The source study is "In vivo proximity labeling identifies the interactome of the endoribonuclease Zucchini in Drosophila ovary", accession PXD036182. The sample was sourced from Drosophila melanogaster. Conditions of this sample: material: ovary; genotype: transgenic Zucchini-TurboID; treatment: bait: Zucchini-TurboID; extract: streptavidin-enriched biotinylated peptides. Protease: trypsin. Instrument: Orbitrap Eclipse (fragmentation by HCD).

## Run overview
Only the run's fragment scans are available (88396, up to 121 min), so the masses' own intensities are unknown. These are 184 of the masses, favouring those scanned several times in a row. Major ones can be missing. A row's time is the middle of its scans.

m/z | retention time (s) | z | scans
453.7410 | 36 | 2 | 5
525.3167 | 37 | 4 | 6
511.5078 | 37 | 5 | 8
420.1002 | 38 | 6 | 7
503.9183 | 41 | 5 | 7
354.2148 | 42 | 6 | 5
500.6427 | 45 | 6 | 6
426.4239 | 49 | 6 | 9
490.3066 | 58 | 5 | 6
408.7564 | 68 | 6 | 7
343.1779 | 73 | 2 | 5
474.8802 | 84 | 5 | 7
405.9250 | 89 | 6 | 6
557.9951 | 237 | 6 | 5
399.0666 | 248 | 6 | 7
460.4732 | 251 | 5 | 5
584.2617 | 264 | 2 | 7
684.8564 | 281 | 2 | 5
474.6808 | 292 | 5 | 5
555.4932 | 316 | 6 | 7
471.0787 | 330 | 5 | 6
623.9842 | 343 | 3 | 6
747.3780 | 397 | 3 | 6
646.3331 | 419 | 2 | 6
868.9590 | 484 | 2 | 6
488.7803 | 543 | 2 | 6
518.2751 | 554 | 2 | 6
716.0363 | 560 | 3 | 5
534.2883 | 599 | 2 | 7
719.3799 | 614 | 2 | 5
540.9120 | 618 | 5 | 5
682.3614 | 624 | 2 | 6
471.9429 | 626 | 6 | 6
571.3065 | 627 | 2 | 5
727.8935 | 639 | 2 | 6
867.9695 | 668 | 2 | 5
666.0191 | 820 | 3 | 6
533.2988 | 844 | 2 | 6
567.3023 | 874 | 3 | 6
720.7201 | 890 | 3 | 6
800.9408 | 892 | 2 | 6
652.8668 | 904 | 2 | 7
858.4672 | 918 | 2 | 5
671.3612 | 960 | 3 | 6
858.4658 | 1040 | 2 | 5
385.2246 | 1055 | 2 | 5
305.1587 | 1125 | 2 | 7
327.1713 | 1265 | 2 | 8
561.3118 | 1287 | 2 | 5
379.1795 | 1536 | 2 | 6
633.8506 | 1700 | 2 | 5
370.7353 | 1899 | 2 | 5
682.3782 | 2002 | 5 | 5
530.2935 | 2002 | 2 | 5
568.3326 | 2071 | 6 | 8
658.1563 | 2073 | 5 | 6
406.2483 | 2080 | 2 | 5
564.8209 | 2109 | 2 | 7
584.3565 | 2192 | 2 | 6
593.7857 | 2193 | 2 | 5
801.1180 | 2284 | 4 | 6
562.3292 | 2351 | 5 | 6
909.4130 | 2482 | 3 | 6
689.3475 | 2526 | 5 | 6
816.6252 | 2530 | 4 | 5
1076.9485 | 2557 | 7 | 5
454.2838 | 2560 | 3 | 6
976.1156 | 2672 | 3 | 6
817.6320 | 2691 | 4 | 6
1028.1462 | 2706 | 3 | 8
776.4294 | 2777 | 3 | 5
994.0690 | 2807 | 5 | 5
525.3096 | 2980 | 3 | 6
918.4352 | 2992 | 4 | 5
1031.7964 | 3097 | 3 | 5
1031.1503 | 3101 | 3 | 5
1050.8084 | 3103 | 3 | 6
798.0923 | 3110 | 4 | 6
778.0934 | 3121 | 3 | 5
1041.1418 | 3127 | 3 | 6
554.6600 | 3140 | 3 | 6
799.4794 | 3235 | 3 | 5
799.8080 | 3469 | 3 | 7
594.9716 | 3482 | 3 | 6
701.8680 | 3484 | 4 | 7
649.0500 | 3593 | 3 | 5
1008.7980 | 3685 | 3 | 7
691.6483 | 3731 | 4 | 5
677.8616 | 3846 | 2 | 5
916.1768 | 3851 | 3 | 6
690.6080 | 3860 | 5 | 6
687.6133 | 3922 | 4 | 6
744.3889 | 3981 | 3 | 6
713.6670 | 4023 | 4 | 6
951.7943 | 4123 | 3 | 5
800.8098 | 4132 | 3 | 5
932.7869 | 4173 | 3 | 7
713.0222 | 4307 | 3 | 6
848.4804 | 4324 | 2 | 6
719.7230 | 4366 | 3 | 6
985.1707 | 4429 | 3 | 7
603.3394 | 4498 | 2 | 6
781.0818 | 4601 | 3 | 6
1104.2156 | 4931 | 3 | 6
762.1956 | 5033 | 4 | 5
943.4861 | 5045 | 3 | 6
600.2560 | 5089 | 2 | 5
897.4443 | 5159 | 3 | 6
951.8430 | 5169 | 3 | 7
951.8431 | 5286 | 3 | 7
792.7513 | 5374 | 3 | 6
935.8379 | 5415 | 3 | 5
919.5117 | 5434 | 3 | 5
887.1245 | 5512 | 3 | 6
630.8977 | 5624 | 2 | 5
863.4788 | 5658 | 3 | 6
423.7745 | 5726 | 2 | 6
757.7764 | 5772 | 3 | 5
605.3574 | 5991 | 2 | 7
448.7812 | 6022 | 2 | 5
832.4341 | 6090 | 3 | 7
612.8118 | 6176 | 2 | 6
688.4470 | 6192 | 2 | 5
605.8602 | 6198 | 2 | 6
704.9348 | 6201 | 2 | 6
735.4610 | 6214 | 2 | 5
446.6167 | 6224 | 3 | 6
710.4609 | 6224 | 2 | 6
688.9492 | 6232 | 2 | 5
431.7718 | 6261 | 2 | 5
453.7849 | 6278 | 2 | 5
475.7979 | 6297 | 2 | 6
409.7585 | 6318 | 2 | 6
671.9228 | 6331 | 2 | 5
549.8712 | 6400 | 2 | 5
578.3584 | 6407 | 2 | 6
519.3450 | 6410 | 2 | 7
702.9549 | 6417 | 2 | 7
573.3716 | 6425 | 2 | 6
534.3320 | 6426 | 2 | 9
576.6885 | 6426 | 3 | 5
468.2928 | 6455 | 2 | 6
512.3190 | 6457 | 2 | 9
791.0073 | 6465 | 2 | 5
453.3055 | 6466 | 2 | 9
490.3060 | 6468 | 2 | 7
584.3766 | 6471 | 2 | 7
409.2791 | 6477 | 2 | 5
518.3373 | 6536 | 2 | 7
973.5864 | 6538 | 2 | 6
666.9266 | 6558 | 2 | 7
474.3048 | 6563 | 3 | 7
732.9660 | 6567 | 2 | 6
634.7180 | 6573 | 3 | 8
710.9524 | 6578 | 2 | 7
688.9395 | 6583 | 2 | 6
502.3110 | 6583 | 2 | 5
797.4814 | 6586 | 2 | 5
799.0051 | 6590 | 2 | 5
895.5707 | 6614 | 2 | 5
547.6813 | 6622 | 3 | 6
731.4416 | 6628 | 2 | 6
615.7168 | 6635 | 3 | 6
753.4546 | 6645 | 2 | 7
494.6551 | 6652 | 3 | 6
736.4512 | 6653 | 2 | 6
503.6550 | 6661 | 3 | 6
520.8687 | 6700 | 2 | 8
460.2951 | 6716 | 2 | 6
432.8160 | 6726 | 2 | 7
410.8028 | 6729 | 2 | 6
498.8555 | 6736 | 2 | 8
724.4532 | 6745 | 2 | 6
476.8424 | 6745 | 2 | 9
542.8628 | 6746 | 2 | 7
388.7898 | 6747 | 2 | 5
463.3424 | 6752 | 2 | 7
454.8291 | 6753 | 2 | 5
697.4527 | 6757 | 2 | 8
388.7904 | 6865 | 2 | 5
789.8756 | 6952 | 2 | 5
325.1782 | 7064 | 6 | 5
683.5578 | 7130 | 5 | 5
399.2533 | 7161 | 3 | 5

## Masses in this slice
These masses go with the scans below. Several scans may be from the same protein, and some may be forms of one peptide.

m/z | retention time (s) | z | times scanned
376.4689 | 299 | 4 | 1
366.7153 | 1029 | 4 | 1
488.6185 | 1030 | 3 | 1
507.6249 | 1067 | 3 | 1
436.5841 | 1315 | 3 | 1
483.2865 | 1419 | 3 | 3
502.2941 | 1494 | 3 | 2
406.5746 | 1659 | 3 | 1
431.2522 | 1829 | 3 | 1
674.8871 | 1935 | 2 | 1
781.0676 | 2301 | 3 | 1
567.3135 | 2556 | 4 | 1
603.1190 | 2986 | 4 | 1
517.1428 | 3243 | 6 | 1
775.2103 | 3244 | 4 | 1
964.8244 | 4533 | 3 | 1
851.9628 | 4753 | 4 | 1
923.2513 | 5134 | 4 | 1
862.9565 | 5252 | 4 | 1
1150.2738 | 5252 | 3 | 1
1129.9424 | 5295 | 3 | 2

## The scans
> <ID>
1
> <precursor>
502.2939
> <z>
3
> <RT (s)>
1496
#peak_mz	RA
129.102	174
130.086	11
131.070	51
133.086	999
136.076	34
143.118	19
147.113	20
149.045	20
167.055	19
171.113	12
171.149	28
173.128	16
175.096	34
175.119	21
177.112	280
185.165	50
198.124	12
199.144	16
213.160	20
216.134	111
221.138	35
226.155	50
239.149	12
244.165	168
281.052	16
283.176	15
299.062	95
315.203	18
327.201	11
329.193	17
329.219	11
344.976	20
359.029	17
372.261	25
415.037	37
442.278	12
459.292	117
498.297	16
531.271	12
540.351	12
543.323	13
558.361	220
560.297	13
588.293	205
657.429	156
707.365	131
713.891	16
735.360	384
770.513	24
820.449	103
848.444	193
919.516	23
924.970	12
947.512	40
Fragment assignments: 735.360 b6 | 558.361 y5 | 588.293 b5 | 848.444 b7 | 129.102 y1-H2O | 244.165 y2 | 657.429 y6 | 707.365 a6 | 459.292 y4 | 820.449 a7 | 226.155 y2-H2O | 947.512 b8 | 372.261 y3 | 770.513 y7 | 919.516 a8 | 147.113 y1 | 315.203 internal VSK | 560.297 a5 | 540.351 y5-H2O | 531.271 b4 | 130.086 y1-NH3 | 329.219 y6++
Possible peptides: {"[+57.0215]-RVMSGFLVVSKPK": 0.50, "RVM[+57.0215]SGFLVVSKPK": 0.10}
From: Protein cup (cup, Q9VMA3), if the peptide is right

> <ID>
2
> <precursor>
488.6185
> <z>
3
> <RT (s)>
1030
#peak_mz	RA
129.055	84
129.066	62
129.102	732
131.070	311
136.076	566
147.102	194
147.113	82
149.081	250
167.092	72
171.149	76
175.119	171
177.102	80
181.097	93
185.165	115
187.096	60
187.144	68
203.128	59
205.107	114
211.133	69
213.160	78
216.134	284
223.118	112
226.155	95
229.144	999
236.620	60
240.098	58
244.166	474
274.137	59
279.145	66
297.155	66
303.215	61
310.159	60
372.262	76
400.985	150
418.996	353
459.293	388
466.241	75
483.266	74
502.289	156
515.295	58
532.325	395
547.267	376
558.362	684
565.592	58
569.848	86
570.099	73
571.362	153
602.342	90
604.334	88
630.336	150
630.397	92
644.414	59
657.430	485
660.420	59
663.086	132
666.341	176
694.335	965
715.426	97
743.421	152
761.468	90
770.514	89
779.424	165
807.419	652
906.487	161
Fragment assignments: 694.335 b6 | 129.102 y1-H2O | 558.362 y5 | 807.419 b7 | 657.430 y6 | 244.166 y2 | 459.293 y4 | 547.267 b5 | 666.341 a6 | 779.424 a7 | 906.487 b8 | 743.421 b7-CH4SO | 630.336 b6-CH4SO | 226.155 y2-H2O | 770.514 y7 | 147.113 y1 | 372.262 y3 | 483.266 b5-CH4SO | 236.620 b4-H2O++ | 274.137 b5++
Possible peptides: {"RVM[+15.9949]SGFLVVSKPK": 0.99}
From: Protein cup (cup, Q9VMA3)

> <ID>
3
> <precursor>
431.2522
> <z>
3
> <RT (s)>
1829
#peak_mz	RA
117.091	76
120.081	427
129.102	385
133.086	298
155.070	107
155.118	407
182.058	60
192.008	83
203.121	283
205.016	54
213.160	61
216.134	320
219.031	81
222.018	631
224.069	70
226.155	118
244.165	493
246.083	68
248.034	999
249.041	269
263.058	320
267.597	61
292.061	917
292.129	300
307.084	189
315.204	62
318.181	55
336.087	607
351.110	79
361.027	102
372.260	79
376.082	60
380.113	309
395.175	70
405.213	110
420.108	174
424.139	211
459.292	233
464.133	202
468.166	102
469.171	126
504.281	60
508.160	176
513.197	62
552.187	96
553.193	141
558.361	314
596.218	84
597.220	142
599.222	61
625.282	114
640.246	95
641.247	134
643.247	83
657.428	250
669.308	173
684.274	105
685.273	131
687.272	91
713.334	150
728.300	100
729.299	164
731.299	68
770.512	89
Relative to scan 2, this peptide measures about 172.10 Da lighter. The peaks in common include that scan's y2, y3, y4, y5, y6 and y7.
Fragment assignments: 244.165 y2 | 120.081 imm. F | 129.102 y1-H2O | 558.361 y5 | 203.121 a2 | 657.428 y6 | 459.292 y4 | 226.155 y2-H2O | 770.512 y7 | 372.260 y3
Possible peptides: {"VMSGFLVVSKPK": 0.99}
From: Protein cup (cup, Q9VMA3)

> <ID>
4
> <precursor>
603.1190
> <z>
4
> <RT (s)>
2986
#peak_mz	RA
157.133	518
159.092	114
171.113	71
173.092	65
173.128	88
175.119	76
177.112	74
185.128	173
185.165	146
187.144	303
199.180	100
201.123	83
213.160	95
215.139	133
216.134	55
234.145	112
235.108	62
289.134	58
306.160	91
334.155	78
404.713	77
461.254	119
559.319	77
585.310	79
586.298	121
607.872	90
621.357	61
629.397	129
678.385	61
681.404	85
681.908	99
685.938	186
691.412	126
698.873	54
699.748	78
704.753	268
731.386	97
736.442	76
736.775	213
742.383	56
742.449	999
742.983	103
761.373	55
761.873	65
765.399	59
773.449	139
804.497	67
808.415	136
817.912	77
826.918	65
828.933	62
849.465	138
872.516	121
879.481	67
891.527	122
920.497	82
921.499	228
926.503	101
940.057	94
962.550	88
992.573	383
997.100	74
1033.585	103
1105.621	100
Fragment assignments: 742.449 y20+++ | 157.133 a2 | 704.753 y19+++ | 685.938 y12++ | 185.128 b2 | 629.397 y11++ | 234.145 y2 | 926.503 b9 | 681.908 b13-NH3++ isotope | 681.404 b13-NH3++ | 216.134 y2-H2O
Possible peptides: {"AILGRADTQLLLLRLTKGEISK": 0.90}
From: Protein cup (cup, Q9VMA3)

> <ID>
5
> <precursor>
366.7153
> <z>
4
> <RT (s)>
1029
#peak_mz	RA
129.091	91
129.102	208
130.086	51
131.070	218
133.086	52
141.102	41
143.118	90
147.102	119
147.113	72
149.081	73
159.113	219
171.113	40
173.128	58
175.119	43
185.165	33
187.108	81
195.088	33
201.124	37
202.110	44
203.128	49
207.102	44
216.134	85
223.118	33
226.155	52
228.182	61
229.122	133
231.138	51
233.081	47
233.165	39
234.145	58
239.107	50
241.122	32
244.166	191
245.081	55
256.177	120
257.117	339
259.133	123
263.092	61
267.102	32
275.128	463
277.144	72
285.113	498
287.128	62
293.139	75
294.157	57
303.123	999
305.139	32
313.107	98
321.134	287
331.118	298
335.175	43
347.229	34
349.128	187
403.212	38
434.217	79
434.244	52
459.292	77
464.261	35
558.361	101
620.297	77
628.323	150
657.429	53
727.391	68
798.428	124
The same neutral mass as scan 2, in a different charge state and at about the same time. Recurring here: that scan's y1, y2, y4, y5 and y6.
Fragment assignments: 129.102 y1-H2O | 244.166 y2 | 256.177 b2 | 558.361 y5 | 459.292 y4 | 147.113 y1 | 228.182 a2 | 657.429 y6 | 226.155 y2-H2O | 130.086 y1-NH3 | 202.110 b3++ | 403.212 b3
Possible peptides: {"RVM[+15.9949]SGFLVVSKPK": 0.90}
From: Protein cup (cup, Q9VMA3)

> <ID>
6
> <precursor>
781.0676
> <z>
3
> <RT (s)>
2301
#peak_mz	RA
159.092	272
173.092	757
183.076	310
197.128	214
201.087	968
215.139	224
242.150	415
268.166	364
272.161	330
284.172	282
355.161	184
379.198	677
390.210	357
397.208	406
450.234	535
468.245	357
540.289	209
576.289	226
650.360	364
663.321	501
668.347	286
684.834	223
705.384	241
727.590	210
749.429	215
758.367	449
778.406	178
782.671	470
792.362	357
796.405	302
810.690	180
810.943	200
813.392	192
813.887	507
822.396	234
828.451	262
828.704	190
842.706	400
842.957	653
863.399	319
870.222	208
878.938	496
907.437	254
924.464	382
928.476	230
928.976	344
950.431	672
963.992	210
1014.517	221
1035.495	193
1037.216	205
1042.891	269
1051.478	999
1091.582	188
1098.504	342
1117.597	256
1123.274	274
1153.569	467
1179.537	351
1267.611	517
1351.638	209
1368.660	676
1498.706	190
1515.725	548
Fragment assignments: 201.087 b2 | 173.092 a2 | 1368.660 y11 | 1515.725 y12 | 1267.611 y10 | 813.887 y13-NH3++ | 878.938 y14++ | 1153.569 y9 | 758.367 y12++ | 242.150 internal LQ | 397.208 b4-H2O | 924.464 y7 | 468.245 b5-H2O | 928.976 y15++ isotope | 272.161 internal TAV | 183.076 b2-H2O | 796.405 y6 | 668.347 y5 | 284.172 y2 | 907.437 y7-NH3 | 822.396 y13++ | 928.476 y15++ | 215.139 internal IT | 684.834 y11++ | 1014.517 y17++ | 197.128 internal IT-H2O | 963.992 y16++ | 540.289 y4 | 1351.638 y11-NH3 | 1035.495 y8-NH3 | 813.392 y13-H2O++ | 1498.706 y12-NH3
Possible peptides: {"EAITAVLQFTNTQQQQQQHK": 0.99}
From: Protein cup (cup, Q9VMA3)

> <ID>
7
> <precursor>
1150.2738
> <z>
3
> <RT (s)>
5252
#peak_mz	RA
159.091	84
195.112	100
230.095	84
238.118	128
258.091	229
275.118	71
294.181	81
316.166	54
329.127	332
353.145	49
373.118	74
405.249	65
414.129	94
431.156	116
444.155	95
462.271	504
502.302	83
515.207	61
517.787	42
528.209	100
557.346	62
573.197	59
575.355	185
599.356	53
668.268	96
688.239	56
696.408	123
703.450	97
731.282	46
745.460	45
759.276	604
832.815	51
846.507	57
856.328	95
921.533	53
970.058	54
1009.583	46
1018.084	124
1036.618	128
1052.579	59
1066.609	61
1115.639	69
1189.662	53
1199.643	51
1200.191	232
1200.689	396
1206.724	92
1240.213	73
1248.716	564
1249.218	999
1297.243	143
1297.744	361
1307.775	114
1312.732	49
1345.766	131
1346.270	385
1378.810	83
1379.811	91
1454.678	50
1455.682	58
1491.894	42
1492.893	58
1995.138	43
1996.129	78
Fragment assignments: 1249.218 y24++ isotope | 759.276 b6 | 1248.716 y24++ | 462.271 y4 | 1200.689 y23++ isotope | 1346.270 y26++ isotope | 1297.744 y25++ isotope | 329.127 internal PC[+57.0215]A | 1200.191 y23++ | 258.091 internal PC[+57.0215] | 575.355 y5 | 1297.243 y25++ | 1345.766 y26++ | 1036.618 y9 | 431.156 b3 | 1307.775 y12 | 195.112 internal PP | 528.209 b4 | 703.450 y6 | 444.155 internal DPC[+57.0215]A | 856.328 b7 | 1206.724 y11 | 1379.811 y13 isotope | 230.095 internal PC[+57.0215]-CO | 159.091 imm. W | 502.302 internal PPPPL | 1378.810 y13 | 294.181 y2 | 1996.129 y19 isotope | 373.118 internal DPC[+57.0215] | 1240.213 y24-NH3++ | 405.249 internal YLK | 1492.893 y14 isotope | 1455.682 b13 isotope | 688.239 b5 | 316.166 internal PAF | 599.356 internal PPPPPL | 1454.678 b13 | 731.282 a6 | 1995.138 y19 | 1491.894 y14
Possible peptides: {"WEDPC[+57.0215]APPPPPPLPTSAFLATGLGYLKLPAFK": 0.99}
From: Protein cup (cup, Q9VMA3)

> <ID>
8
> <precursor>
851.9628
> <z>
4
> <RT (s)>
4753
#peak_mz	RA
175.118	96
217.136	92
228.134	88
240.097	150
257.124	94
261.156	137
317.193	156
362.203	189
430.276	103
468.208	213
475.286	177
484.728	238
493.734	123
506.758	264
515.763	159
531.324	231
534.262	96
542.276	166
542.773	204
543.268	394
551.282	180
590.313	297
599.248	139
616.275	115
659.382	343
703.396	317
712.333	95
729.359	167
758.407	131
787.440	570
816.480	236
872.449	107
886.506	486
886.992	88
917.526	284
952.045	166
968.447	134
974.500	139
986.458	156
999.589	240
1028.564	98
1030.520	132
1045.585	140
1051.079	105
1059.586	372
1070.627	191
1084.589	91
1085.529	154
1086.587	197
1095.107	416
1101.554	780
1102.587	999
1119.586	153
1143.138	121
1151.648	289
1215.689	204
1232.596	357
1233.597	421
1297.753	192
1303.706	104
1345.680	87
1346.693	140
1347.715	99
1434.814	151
Fragment assignments: 787.440 y7 | 886.506 y8 | 1095.107 y20++ | 1059.586 y19++ | 659.382 y6 | 1151.648 y21++ | 999.589 y9 | 531.324 y5 | 468.208 b4-NH3 | 1086.587 y20-NH3++ | 1297.753 y12 | 1070.627 y10 | 729.359 b6 | 952.045 y17++ | 317.193 y3 | 986.458 b9-H2O | 1085.529 b10-H2O | 1434.814 y13 | 240.097 b2-NH3 | 599.248 b5-NH3 | 1143.138 y21-NH3++ | 616.275 b5 | 1051.079 y19-NH3++ | 430.276 y4 | 175.118 y1 | 712.333 b6-NH3 | 257.124 b2 | 886.992 y16-NH3++ | 228.134 internal NL
Possible peptides: {"QQLDMLSSTVIASQLQNLHNLAIVQQTLAAR": 0.99}
From: Protein cup (cup, Q9VMA3)

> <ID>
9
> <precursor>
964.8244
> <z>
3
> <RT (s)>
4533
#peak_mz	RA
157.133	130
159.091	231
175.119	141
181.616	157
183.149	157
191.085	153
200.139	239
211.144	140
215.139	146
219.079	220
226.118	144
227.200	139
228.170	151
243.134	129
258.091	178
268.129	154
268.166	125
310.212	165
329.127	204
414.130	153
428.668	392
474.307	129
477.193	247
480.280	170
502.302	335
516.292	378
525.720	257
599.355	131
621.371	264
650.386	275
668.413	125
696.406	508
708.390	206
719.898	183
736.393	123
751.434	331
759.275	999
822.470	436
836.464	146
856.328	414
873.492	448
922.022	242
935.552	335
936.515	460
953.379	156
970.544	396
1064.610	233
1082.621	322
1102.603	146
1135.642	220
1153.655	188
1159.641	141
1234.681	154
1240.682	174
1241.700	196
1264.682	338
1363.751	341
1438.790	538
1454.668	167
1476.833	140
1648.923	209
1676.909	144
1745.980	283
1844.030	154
Relative to scan 7, the neutral mass is about 556.35 Da lighter. Shared peaks include scan 7's b6, b7 and b13. Moved by the same mass: that scan's y9 to 480.280 (y4 here), y11 to 650.386 (y6 here), y12 to 751.434 (y7 here), y13 to 822.470 (y8 here), y14 to 935.552 (y9 here).
Fragment assignments: 759.275 b6 | 1438.790 y14 | 873.492 y17++ | 822.470 y8 | 856.328 b7 | 970.544 y19++ | 502.302 internal PPPPL | 935.552 y9 | 751.434 y7 | 1082.621 y10 | 1745.980 y17 | 650.386 y6 | 922.022 y18++ | 1064.610 y10-H2O | 159.091 imm. W | 1135.642 y11-H2O | 1648.923 y16 | 329.127 internal PC[+57.0215]A | 1153.655 y11 | 719.898 y14++ | 258.091 internal PC[+57.0215] | 1240.682 y12 | 480.280 y4 | 1454.668 b13 | 183.149 internal PL-CO | 953.379 b8 | 211.144 internal PL | 599.355 internal PPPPPL
Possible peptides: {"WEDPC[+57.0215]APPPPPPLPTSAFLATGLGYLK": 0.99}
From: Protein cup (cup, Q9VMA3)

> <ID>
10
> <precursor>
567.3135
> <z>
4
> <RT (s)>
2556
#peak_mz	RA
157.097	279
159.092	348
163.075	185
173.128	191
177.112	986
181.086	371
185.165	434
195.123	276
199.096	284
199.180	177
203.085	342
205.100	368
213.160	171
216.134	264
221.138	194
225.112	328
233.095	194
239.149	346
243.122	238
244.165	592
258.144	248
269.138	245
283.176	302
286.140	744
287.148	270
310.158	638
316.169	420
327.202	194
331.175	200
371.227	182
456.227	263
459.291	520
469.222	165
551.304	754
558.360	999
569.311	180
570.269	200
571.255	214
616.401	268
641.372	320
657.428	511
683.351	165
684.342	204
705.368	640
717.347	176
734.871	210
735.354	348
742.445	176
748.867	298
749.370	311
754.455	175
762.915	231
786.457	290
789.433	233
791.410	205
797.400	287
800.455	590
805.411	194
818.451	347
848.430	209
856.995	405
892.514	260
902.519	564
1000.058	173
Relative to scan 3, this peptide measures about 974.49 Da heavier. Shared peaks include scan 3's y2, y4, y5 and y6.
Fragment assignments: 558.360 y5 | 244.165 y2 | 459.291 y4 | 657.428 y6 | 749.370 b13++ isotope | 748.867 b13++ | 805.411 b14++
Possible peptides: {"ANENYVKRVMSGFLVVSKPK": 0.90}
From: Protein cup (cup, Q9VMA3)

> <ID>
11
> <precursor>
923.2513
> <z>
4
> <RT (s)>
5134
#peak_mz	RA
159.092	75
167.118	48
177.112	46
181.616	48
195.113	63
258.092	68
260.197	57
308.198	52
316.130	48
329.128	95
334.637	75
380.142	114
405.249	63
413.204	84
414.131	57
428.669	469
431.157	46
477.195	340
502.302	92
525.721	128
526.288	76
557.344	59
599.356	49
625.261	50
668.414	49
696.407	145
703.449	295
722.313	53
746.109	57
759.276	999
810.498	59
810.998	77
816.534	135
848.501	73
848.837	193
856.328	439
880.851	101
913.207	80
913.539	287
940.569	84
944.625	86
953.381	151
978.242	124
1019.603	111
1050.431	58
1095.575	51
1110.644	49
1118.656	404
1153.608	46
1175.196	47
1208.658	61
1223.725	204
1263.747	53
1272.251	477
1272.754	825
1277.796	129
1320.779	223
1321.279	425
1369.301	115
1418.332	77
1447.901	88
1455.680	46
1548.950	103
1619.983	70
Relative to scan 7, the neutral mass is about 241.18 Da heavier. Shared peaks include scan 7's b3, b6 and b7. Moved by the same mass: scan 7's y4 to 703.449 (y6 here), y5 to 816.534 (y7 here), y6 to 944.625 (y8 here), y9 to 1277.796 (y11 here), y11 to 1447.901 (y13 here).
Fragment assignments: 759.276 b6 | 1272.754 y24++ isotope | 1272.251 y24++ | 856.328 b7 | 1321.279 y25++ isotope | 1118.656 y21++ | 703.449 y6 | 1320.779 y25++ | 1223.725 y23++ | 848.837 y24+++ isotope | 953.381 b8 | 816.534 y7 | 1277.796 y11 | 1369.301 y26++ | 1019.603 y19++ | 1548.950 y14 | 880.851 y25+++ | 329.128 internal PC[+57.0215]A | 502.302 internal PPPPL | 1447.901 y13 | 944.625 y8 | 940.569 y17++ | 913.207 y26+++ | 810.998 y15++ isotope | 159.092 imm. W | 848.501 y24+++ | 1619.983 y15 | 258.092 internal PC[+57.0215] | 195.113 internal PP | 405.249 internal YLK | 557.344 internal PAFKL | 810.498 y15++ | 1050.431 b9 | 746.109 y21+++ | 260.197 y2 | 1263.747 y24-NH3++ | 308.198 internal PPL | 599.356 internal PPPPPL | 316.130 b2 | 167.118 internal PP-CO | 1175.196 y22++ | 431.157 b3
Possible peptides: {"WEDPC[+57.0215]APPPPPPLPTSAFLATGLGYLKLPAFKLK": 0.99}
From: Protein cup (cup, Q9VMA3)

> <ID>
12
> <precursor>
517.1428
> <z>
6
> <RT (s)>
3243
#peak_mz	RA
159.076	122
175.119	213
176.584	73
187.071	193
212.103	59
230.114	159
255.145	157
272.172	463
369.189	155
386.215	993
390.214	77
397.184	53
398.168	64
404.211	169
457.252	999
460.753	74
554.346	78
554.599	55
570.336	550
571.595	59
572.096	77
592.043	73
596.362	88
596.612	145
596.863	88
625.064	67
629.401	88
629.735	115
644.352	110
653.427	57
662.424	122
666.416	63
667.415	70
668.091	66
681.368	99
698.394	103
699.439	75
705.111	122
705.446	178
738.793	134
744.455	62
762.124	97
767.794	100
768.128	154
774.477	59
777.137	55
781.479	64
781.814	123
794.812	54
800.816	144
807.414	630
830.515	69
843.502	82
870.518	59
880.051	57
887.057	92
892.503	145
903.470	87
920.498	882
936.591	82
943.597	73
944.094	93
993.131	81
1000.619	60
Fragment assignments: 457.252 y4 | 386.215 y3 | 570.336 y5 | 272.172 y2 | 175.119 y1 | 187.071 b2 | 230.114 internal TQ | 255.145 y2-NH3 | 369.189 y3-NH3 | 768.128 b21+++ isotope | 800.816 b22+++ | 159.076 a2 | 698.394 y6 | 767.794 b21+++ | 681.368 y6-NH3 | 843.502 b23+++ | 398.168 b4-H2O | 212.103 internal NP
Possible peptides: {"ADTQLLLLRLTKGEISKHGLLVQLANPR": 0.90}
From: Protein cup (cup, Q9VMA3)

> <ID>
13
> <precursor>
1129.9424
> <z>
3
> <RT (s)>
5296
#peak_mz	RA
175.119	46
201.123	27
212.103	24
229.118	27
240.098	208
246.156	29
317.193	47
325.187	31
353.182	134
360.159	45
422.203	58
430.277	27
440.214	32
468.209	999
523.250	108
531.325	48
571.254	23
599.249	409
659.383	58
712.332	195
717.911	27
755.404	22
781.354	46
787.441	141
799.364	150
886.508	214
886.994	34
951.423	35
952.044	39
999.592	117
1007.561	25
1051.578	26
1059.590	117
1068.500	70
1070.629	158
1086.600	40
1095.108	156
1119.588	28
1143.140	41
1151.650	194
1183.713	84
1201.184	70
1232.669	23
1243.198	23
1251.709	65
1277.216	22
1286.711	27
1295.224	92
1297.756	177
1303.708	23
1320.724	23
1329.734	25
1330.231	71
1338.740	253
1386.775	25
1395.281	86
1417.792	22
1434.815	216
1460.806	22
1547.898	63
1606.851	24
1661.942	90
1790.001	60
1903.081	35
Relative to scan 8, this peptide measures about 17.02 Da lighter. Shared peaks include scan 8's y9, y10, y12, y13, y17++, y19++, y20++ and y21++. Shifted by that mass: that scan's b5 to 599.249, b6 to 712.332.
Fragment assignments: 468.209 b4 | 599.249 b5 | 1338.740 y25++ | 1434.815 y13 | 886.508 y8 | 240.098 b2 | 712.332 b6 | 1151.650 y21++ | 1297.756 y12 | 1070.629 y10 | 1095.108 y20++ | 799.364 b7 | 787.441 y7 | 353.182 b3 | 1059.590 y19++ | 999.592 y9 | 1295.224 y24++ | 1661.942 y15 | 1395.281 y26++ | 1183.713 y11 | 1330.231 y25-NH3++ | 1068.500 b10-H2O | 1201.184 y22++ | 1251.709 y23++ | 1547.898 y14 | 1790.001 y16 | 659.383 y6 | 531.325 y5 | 317.193 y3 | 175.119 y1 | 781.354 b7-H2O | 360.159 internal LDM | 1143.140 y21-NH3++ | 1086.600 y20-NH3++ | 952.044 y17++ | 1903.081 y17 | 886.994 y16-NH3++ | 440.214 a4 | 325.187 a3 | 246.156 y2 | 430.277 y4 | 229.118 internal LD | 1286.711 y24-NH3++ | 717.911 y13++ | 201.123 internal LS | 1386.775 y26-NH3++ | 1007.561 y18-NH3++ | 1329.734 y25-H2O++ | 212.103 a2 | 1243.198 y23-NH3++ | 571.254 a5 | 1417.792 y13-NH3 | 1460.806 y27++
Possible peptides: {"[-17.0265]-QQLDMLSSTVIASQLQNLHNLAIVQQTLAAR": 0.99}
From: Protein cup (cup, Q9VMA3)

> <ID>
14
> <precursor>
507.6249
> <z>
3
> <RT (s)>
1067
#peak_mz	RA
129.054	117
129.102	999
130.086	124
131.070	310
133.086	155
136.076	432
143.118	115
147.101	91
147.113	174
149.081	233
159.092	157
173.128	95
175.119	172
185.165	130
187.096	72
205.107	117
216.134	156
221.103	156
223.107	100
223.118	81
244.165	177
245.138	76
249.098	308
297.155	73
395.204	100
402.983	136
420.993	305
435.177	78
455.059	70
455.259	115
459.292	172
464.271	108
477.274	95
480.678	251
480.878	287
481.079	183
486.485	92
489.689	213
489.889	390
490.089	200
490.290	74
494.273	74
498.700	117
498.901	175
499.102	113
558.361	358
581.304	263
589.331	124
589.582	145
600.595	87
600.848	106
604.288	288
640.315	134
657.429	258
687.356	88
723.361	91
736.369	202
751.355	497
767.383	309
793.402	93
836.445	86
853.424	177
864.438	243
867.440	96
Against scan 2, the neutral mass is about 57.02 Da heavier. Recurring here: that scan's y1, y2, y4, y5 and y6. Moved by the same mass: scan 2's b5 to 604.288, b6 to 751.355, b7 to 864.438.
Fragment assignments: 129.102 y1-H2O | 751.355 b6 | 558.361 y5 | 604.288 b5 | 657.429 y6 | 864.438 b7 | 244.165 y2 | 147.113 y1 | 459.292 y4 | 130.086 y1-NH3 | 723.361 a6 | 687.356 b6-CH4SO | 836.445 a7
Possible peptides: {"[+57.0215]-RVM[+15.9949]SGFLVVSKPK": 0.60}
From: Protein cup (cup, Q9VMA3), if the peptide is right

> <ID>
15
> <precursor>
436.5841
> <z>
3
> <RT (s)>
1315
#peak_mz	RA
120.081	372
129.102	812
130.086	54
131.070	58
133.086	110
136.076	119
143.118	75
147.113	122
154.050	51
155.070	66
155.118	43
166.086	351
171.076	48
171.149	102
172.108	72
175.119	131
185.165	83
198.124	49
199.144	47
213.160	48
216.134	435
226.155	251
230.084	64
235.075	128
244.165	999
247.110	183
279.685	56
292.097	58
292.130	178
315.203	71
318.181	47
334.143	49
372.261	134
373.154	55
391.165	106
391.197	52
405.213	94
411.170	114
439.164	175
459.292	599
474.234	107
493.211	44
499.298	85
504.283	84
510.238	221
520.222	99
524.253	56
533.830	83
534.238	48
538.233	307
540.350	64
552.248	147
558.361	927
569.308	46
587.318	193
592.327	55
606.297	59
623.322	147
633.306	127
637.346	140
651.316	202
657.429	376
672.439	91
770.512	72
Against scan 3, this peptide measures about 16.00 Da heavier. Shared peaks include that scan's y2, y3, y4, y5, y6 and y7.
Fragment assignments: 244.165 y2 | 558.361 y5 | 129.102 y1-H2O | 459.292 y4 | 216.134 internal SK | 657.429 y6 | 120.081 imm. F | 538.233 b5 | 226.155 y2-H2O | 510.238 a5 | 651.316 b6 | 587.318 b6-CH4SO | 247.110 b2 | 292.130 internal SGF | 439.164 internal M[+15.9949]SGF | 623.322 a6 | 372.261 y3 | 235.075 internal M[+15.9949]S | 633.306 b6-H2O | 147.113 y1 | 474.234 b5-CH4SO | 391.165 b4 | 171.149 internal VV-CO | 520.222 b5-H2O | 405.213 internal SGFL | 185.165 internal LV-CO | 770.512 y7 | 315.203 internal VSK | 540.350 y5-H2O | 292.097 internal M[+15.9949]SG | 279.685 y5++ | 373.154 b4-H2O | 130.086 y1-NH3 | 198.124 internal SK-H2O | 334.143 b3 | 213.160 internal LV | 199.144 internal VV | 318.181 internal GFL
Possible peptides: {"VM[+15.9949]SGFLVVSKPK": 0.99}
From: Protein cup (cup, Q9VMA3)

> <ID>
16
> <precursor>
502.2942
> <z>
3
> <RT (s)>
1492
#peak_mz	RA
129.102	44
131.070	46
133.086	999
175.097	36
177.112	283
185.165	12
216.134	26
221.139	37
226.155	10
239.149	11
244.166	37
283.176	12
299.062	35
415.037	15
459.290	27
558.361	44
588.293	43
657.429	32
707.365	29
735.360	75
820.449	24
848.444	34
Against scan 2, this peptide measures about 41.03 Da heavier. Shared peaks include that scan's y2, y4, y5 and y6. Shifted by that mass: scan 2's b5 to 588.293, b6 to 735.360, b7 to 848.444.
Fragment assignments: 735.360 b6 | 558.361 y5 | 129.102 y1-H2O | 588.293 b5 | 244.166 y2 | 848.444 b7 | 657.429 y6 | 707.365 a6 | 459.290 y4 | 820.449 a7 | 226.155 y2-H2O
Possible peptides: {"[+57.0215]-RVMSGFLVVSKPK": 0.50, "RVM[+57.0215]SGFLVVSKPK": 0.10}
From: Protein cup (cup, Q9VMA3), if the peptide is right

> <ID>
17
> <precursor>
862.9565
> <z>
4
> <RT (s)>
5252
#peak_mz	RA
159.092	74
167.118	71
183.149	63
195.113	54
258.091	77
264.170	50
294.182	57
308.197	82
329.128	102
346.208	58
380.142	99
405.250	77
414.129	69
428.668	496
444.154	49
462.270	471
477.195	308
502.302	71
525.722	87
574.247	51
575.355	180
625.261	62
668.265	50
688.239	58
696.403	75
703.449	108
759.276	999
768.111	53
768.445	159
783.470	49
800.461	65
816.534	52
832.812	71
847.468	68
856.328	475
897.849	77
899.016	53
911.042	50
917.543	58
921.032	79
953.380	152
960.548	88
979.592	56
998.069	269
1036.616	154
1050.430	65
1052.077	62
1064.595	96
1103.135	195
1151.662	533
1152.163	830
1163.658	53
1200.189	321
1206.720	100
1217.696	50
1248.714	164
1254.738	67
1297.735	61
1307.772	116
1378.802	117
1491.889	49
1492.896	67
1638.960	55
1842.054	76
Same neutral mass as scan 7, in a different charge state and at about the same time. Recurring here: scan 7's y6, y9, y11, y12, y13, y14, y23++ and y24++.
Fragment assignments: 759.276 b6 | 1152.163 y22++ isotope | 1151.662 y22++ | 856.328 b7 | 462.270 y4 | 1200.189 y23++ | 998.069 y19++ | 1103.135 y21++ | 575.355 y5 | 1248.714 y24++ | 1036.616 y9 | 953.380 b8 | 1378.802 y13 | 1307.772 y12 | 703.449 y6 | 329.128 internal PC[+57.0215]A | 1206.720 y11 | 308.197 internal PPL | 405.250 internal YLK | 258.091 internal PC[+57.0215] | 159.092 imm. W | 502.302 internal PPPPL | 832.812 y24+++ | 167.118 internal PP-CO | 1492.896 y14 isotope | 800.461 y23+++ | 1050.430 b9 | 688.239 b5 | 346.208 y9+++ | 294.182 y2 | 979.592 y8 | 1638.960 y15 | 195.113 internal PP | 768.111 y22+++ | 899.016 y17++ | 816.534 y7 | 444.154 internal DPC[+57.0215]A | 1491.889 y14
Possible peptides: {"WEDPC[+57.0215]APPPPPPLPTSAFLATGLGYLKLPAFK": 0.99}
From: Protein cup (cup, Q9VMA3)

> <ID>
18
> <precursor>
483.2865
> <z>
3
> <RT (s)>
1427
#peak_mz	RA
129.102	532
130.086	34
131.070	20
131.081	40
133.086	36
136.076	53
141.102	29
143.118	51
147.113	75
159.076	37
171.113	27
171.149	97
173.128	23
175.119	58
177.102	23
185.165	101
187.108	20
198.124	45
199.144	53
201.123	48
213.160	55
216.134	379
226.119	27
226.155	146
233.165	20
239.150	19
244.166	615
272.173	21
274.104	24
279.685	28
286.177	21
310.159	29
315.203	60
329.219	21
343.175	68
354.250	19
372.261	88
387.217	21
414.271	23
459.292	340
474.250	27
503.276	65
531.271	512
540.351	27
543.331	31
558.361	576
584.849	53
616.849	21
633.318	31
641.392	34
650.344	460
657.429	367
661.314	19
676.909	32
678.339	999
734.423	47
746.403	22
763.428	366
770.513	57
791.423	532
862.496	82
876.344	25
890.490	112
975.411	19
Against scan 5, the neutral mass is about 15.99 Da lighter. Shared peaks include that scan's y1, y2, y4, y5 and y6. Moved by the same mass: that scan's b3 to 387.217.
Fragment assignments: 678.339 b6 | 244.166 y2 | 558.361 y5 | 129.102 y1-H2O | 791.423 b7 | 531.271 b5 | 650.344 a6 | 216.134 internal SK | 657.429 y6 | 763.428 a7 | 459.292 y4 | 226.155 y2-H2O | 890.490 b8 | 185.165 internal LV-CO | 171.149 internal VV-CO | 372.261 y3 | 862.496 a8 | 147.113 y1 | 503.276 a5 | 315.203 internal VSK | 770.513 y7 | 213.160 internal LV | 199.144 internal VV | 198.124 internal SK-H2O | 130.086 y1-NH3 | 279.685 y5++ | 540.351 y5-H2O | 474.250 b4 | 414.271 internal VVSK | 329.219 y6++ | 387.217 b3 | 286.177 internal VVS | 187.108 internal VS | 239.150 b2-NH3 | 661.314 b6-NH3 | 354.250 y3-H2O
Possible peptides: {"RVMSGFLVVSKPK": 0.99}
From: Protein cup (cup, Q9VMA3)

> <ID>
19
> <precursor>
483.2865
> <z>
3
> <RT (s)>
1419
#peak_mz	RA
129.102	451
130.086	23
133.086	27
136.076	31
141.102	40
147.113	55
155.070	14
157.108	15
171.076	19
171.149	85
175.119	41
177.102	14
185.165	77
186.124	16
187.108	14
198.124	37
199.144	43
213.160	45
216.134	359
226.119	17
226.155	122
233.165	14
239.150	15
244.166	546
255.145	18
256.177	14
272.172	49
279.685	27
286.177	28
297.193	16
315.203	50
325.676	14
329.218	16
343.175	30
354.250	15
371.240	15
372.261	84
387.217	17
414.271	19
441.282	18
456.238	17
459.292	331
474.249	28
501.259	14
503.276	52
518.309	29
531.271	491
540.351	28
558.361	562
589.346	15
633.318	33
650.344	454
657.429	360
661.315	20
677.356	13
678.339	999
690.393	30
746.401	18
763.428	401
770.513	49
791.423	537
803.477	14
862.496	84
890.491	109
The same precursor as scan 18 and at about the same time. Shared peaks include scan 18's y2, y3, y4, y5, y5++, y6, y6++ and y7.
Fragment assignments: 678.339 b6 | 558.361 y5 | 244.166 y2 | 791.423 b7 | 531.271 b5 | 650.344 a6 | 129.102 y1-H2O | 763.428 a7 | 657.429 y6 | 216.134 internal SK | 459.292 y4 | 226.155 y2-H2O | 890.491 b8 | 171.149 internal VV-CO | 862.496 a8 | 372.261 y3 | 185.165 internal LV-CO | 147.113 y1 | 503.276 a5 | 315.203 internal VSK | 770.513 y7 | 213.160 internal LV | 199.144 internal VV | 198.124 internal SK-H2O | 286.177 internal VVS | 474.249 b4 | 540.351 y5-H2O | 279.685 y5++ | 130.086 y1-NH3 | 661.315 b6-NH3 | 414.271 internal VVSK | 441.282 y4-H2O | 456.238 b4-H2O | 387.217 b3 | 297.193 internal VSK-H2O | 329.218 y6++ | 239.150 b2-NH3 | 354.250 y3-H2O | 256.177 b2 | 187.108 internal VS
Possible peptides: {"RVMSGFLVVSKPK": 0.99}
From: Protein cup (cup, Q9VMA3)

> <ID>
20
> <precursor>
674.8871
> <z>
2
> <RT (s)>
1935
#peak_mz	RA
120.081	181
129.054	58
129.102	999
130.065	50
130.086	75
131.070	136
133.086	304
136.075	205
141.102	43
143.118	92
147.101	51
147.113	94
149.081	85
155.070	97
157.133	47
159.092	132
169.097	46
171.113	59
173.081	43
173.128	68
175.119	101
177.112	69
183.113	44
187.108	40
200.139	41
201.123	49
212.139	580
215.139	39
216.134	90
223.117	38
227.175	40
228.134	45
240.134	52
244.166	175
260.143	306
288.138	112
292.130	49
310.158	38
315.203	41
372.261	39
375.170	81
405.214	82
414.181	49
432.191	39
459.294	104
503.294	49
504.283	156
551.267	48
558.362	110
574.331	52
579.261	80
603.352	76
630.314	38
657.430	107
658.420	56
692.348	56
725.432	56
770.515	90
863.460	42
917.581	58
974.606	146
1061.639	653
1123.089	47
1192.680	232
Relative to scan 3, this peptide measures about 57.02 Da heavier. Recurring here: scan 3's y2, y3, y4, y5, y6 and y7.
Fragment assignments: 129.102 a1 | 1061.639 y10 | 260.143 a2 | 1192.680 y11 | 120.081 imm. F | 244.166 y2 | 974.606 y9 | 288.138 b2 | 558.362 y5 | 657.430 y6 | 459.294 y4 | 147.113 y1 | 216.134 internal SK | 770.515 y7 | 405.214 internal SGFL | 375.170 b3 | 579.261 b5 | 130.086 y1-NH3 | 917.581 y8 | 692.348 b6 | 414.181 b4-H2O | 292.130 internal SGF | 551.267 a5 | 169.097 internal VS-H2O | 315.203 internal VSK | 187.108 internal VS | 432.191 b4 | 372.261 y3
Possible peptides: {"[+57.0215]-VMSGFLVVSKPK": 0.85}
From: Protein cup (cup, Q9VMA3)

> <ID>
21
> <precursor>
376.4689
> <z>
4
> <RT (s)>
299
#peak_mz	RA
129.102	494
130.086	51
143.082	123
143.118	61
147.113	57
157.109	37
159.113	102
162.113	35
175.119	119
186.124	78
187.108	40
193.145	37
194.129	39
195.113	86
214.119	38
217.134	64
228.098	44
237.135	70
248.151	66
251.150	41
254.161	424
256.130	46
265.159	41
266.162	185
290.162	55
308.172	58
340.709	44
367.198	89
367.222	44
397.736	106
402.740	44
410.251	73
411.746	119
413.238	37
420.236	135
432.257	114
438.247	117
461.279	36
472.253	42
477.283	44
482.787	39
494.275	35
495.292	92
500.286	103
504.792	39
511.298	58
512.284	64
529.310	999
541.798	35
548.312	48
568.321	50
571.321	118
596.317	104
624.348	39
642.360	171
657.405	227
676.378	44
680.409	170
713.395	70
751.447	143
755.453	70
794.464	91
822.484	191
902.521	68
Fragment assignments: 529.310 y5 | 254.161 b2 | 657.405 y6 | 266.162 internal HK | 420.236 b4-H2O | 175.119 y1 | 438.247 b4 | 432.257 y4 | 397.736 y7++ | 596.317 b6 | 794.464 y7 | 195.113 internal PP | 410.251 a4 | 237.135 b2-NH3 | 512.284 y5-NH3 | 511.298 y5-H2O | 308.172 internal GIH | 568.321 y11-NH3++ | 265.159 y5++ | 251.150 internal IH | 482.787 y9++ | 157.109 y1-H2O
Possible peptides: {"RPPSTGIHKPGSLR": 0.99}
From: Protein cup (cup, Q9VMA3)
Another precursor seems to contribute: VKGGSAAAAASSVAAGKKGYK/5 at m/z 376.61, with 147.113 y1 | 367.198 y3 | 495.292 y4 | 500.286 b6 | 571.321 b7 | 642.360 b8 | 680.409 y6 | 713.395 b9 | 751.447 y7 | 822.484 y8

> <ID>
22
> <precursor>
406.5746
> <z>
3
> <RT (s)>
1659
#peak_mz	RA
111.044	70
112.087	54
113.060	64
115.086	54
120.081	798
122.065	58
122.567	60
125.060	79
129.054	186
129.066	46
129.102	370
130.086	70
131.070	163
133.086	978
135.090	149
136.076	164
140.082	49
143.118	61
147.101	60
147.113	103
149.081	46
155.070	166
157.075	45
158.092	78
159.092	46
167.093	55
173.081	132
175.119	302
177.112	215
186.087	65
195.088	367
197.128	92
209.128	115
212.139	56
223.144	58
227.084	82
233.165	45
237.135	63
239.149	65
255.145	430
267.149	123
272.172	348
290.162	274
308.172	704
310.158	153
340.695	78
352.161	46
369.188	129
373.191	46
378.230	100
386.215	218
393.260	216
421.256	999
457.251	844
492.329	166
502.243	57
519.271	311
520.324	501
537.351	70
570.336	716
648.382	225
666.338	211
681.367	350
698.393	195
Against scan 12, this peptide measures about 1880.11 Da lighter. Recurring here: that scan's y1, y2, y3, y4, y5 and y6.
Fragment assignments: 421.256 b4 | 457.251 y4 | 570.336 y5 | 308.172 b3 | 520.324 b5 | 255.145 y2-NH3 | 195.088 b2 | 681.367 y6-NH3 | 272.172 y2 | 175.119 y1 | 290.162 b3-H2O | 648.382 b6 | 386.215 y3 | 393.260 a4 | 698.393 y6 | 492.329 a5 | 369.188 y3-NH3 | 158.092 y1-NH3 | 186.087 internal AN | 167.093 a2 | 112.087 imm. R-NH3
Possible peptides: {"HGLLVQLANPR": 0.99}
From: Protein cup (cup, Q9VMA3)

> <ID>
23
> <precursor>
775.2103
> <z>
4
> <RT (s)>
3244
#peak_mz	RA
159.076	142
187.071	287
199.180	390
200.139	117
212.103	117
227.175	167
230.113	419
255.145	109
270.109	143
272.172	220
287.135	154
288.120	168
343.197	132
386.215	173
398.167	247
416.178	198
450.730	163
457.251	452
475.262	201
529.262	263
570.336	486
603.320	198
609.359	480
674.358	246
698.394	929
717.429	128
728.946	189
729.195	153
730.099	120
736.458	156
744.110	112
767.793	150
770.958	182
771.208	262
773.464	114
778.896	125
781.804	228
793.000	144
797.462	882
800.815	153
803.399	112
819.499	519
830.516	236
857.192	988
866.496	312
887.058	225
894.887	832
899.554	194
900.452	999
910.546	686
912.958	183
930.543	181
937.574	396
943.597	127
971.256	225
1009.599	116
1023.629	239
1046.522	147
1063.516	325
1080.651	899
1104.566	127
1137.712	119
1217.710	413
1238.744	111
Same neutral mass as scan 12, at another charge and at about the same time. Shared peaks include that scan's b2, b21+++, b22+++, y2, y3, y4, y5 and y6.
Fragment assignments: 857.192 y23+++ | 698.394 y6 | 1080.651 y10 | 797.462 y7 | 894.887 y24+++ | 910.546 y8 | 819.499 y22+++ | 570.336 y5 | 609.359 y11++ | 457.251 y4 | 230.113 internal TQ | 1217.710 y11 | 937.574 y25+++ | 866.496 y16++ | 187.071 b2 | 529.262 b5 | 771.208 precursor-NH3++++ isotope | 398.167 b4-H2O | 1023.629 y9 | 781.804 y21+++ | 971.256 y26+++ | 272.172 y2 | 416.178 b4 | 770.958 precursor-NH3++++ | 930.543 y17++ | 386.215 y3 | 288.120 b3 | 800.815 b22+++ | 767.793 b21+++ | 270.109 b3-H2O | 159.076 a2 | 343.197 internal TQL | 730.099 b20+++ | 212.103 internal NP | 1009.599 b18++ | 773.464 y14++ | 744.110 y20+++ | 1238.744 b11 | 255.145 y2-NH3
Possible peptides: {"ADTQLLLLRLTKGEISKHGLLVQLANPR": 0.99}
From: Protein cup (cup, Q9VMA3)
Another precursor seems to contribute: LIPTITARFSTETKLEEMQQFFAKYPEAGAGTAAR/5 at m/z 775.60, with 227.175 b2 | 475.262 y5 | 603.320 y7 | 674.358 y8 | 803.399 y9 | 900.452 y10 | 1063.516 y11

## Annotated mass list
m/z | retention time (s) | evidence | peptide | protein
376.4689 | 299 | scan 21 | RPPSTGIHKPGSLR | cup
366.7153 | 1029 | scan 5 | RVM[+15.9949]SGFLVVSKPK | cup
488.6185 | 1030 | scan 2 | RVM[+15.9949]SGFLVVSKPK | cup
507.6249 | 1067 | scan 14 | [+57.0215]-RVM[+15.9949]SGFLVVSKPK (uncertain) | cup, if the peptide is right
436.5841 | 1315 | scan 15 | VM[+15.9949]SGFLVVSKPK | cup
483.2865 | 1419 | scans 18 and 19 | RVMSGFLVVSKPK | cup
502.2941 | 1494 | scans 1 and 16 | [+57.0215]-RVMSGFLVVSKPK (uncertain) | cup, if the peptide is right
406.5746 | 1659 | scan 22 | HGLLVQLANPR | cup
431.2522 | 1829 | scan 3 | VMSGFLVVSKPK | cup
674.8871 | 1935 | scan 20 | [+57.0215]-VMSGFLVVSKPK | cup
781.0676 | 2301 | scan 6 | EAITAVLQFTNTQQQQQQHK | cup
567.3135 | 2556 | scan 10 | ANENYVKRVMSGFLVVSKPK | cup
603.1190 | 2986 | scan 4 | AILGRADTQLLLLRLTKGEISK | cup
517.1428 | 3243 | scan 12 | ADTQLLLLRLTKGEISKHGLLVQLANPR | cup
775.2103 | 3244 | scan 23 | ADTQLLLLRLTKGEISKHGLLVQLANPR | cup
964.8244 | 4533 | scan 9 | WEDPC[+57.0215]APPPPPPLPTSAFLATGLGYLK | cup
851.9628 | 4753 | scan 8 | QQLDMLSSTVIASQLQNLHNLAIVQQTLAAR | cup
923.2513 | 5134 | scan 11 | WEDPC[+57.0215]APPPPPPLPTSAFLATGLGYLKLPAFKLK | cup
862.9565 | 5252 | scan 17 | WEDPC[+57.0215]APPPPPPLPTSAFLATGLGYLKLPAFK | cup
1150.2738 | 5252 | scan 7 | WEDPC[+57.0215]APPPPPPLPTSAFLATGLGYLKLPAFK | cup
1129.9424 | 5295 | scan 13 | [-17.0265]-QQLDMLSSTVIASQLQNLHNLAIVQQTLAAR | cup

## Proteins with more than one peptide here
- Scans 2, 3, 4, 5, 6, 7, 8, 9, 10, 11, 12, 13, 15, 17, 18, 19, 20, 21, 22 and 23: 12 peptides of Protein cup (cup, Q9VMA3). These scans cover residues 91-124, 293-306, 530-549, 847-879 and 886-936 of its 1117 residues. Scans 1, 14 and 16 may belong here too.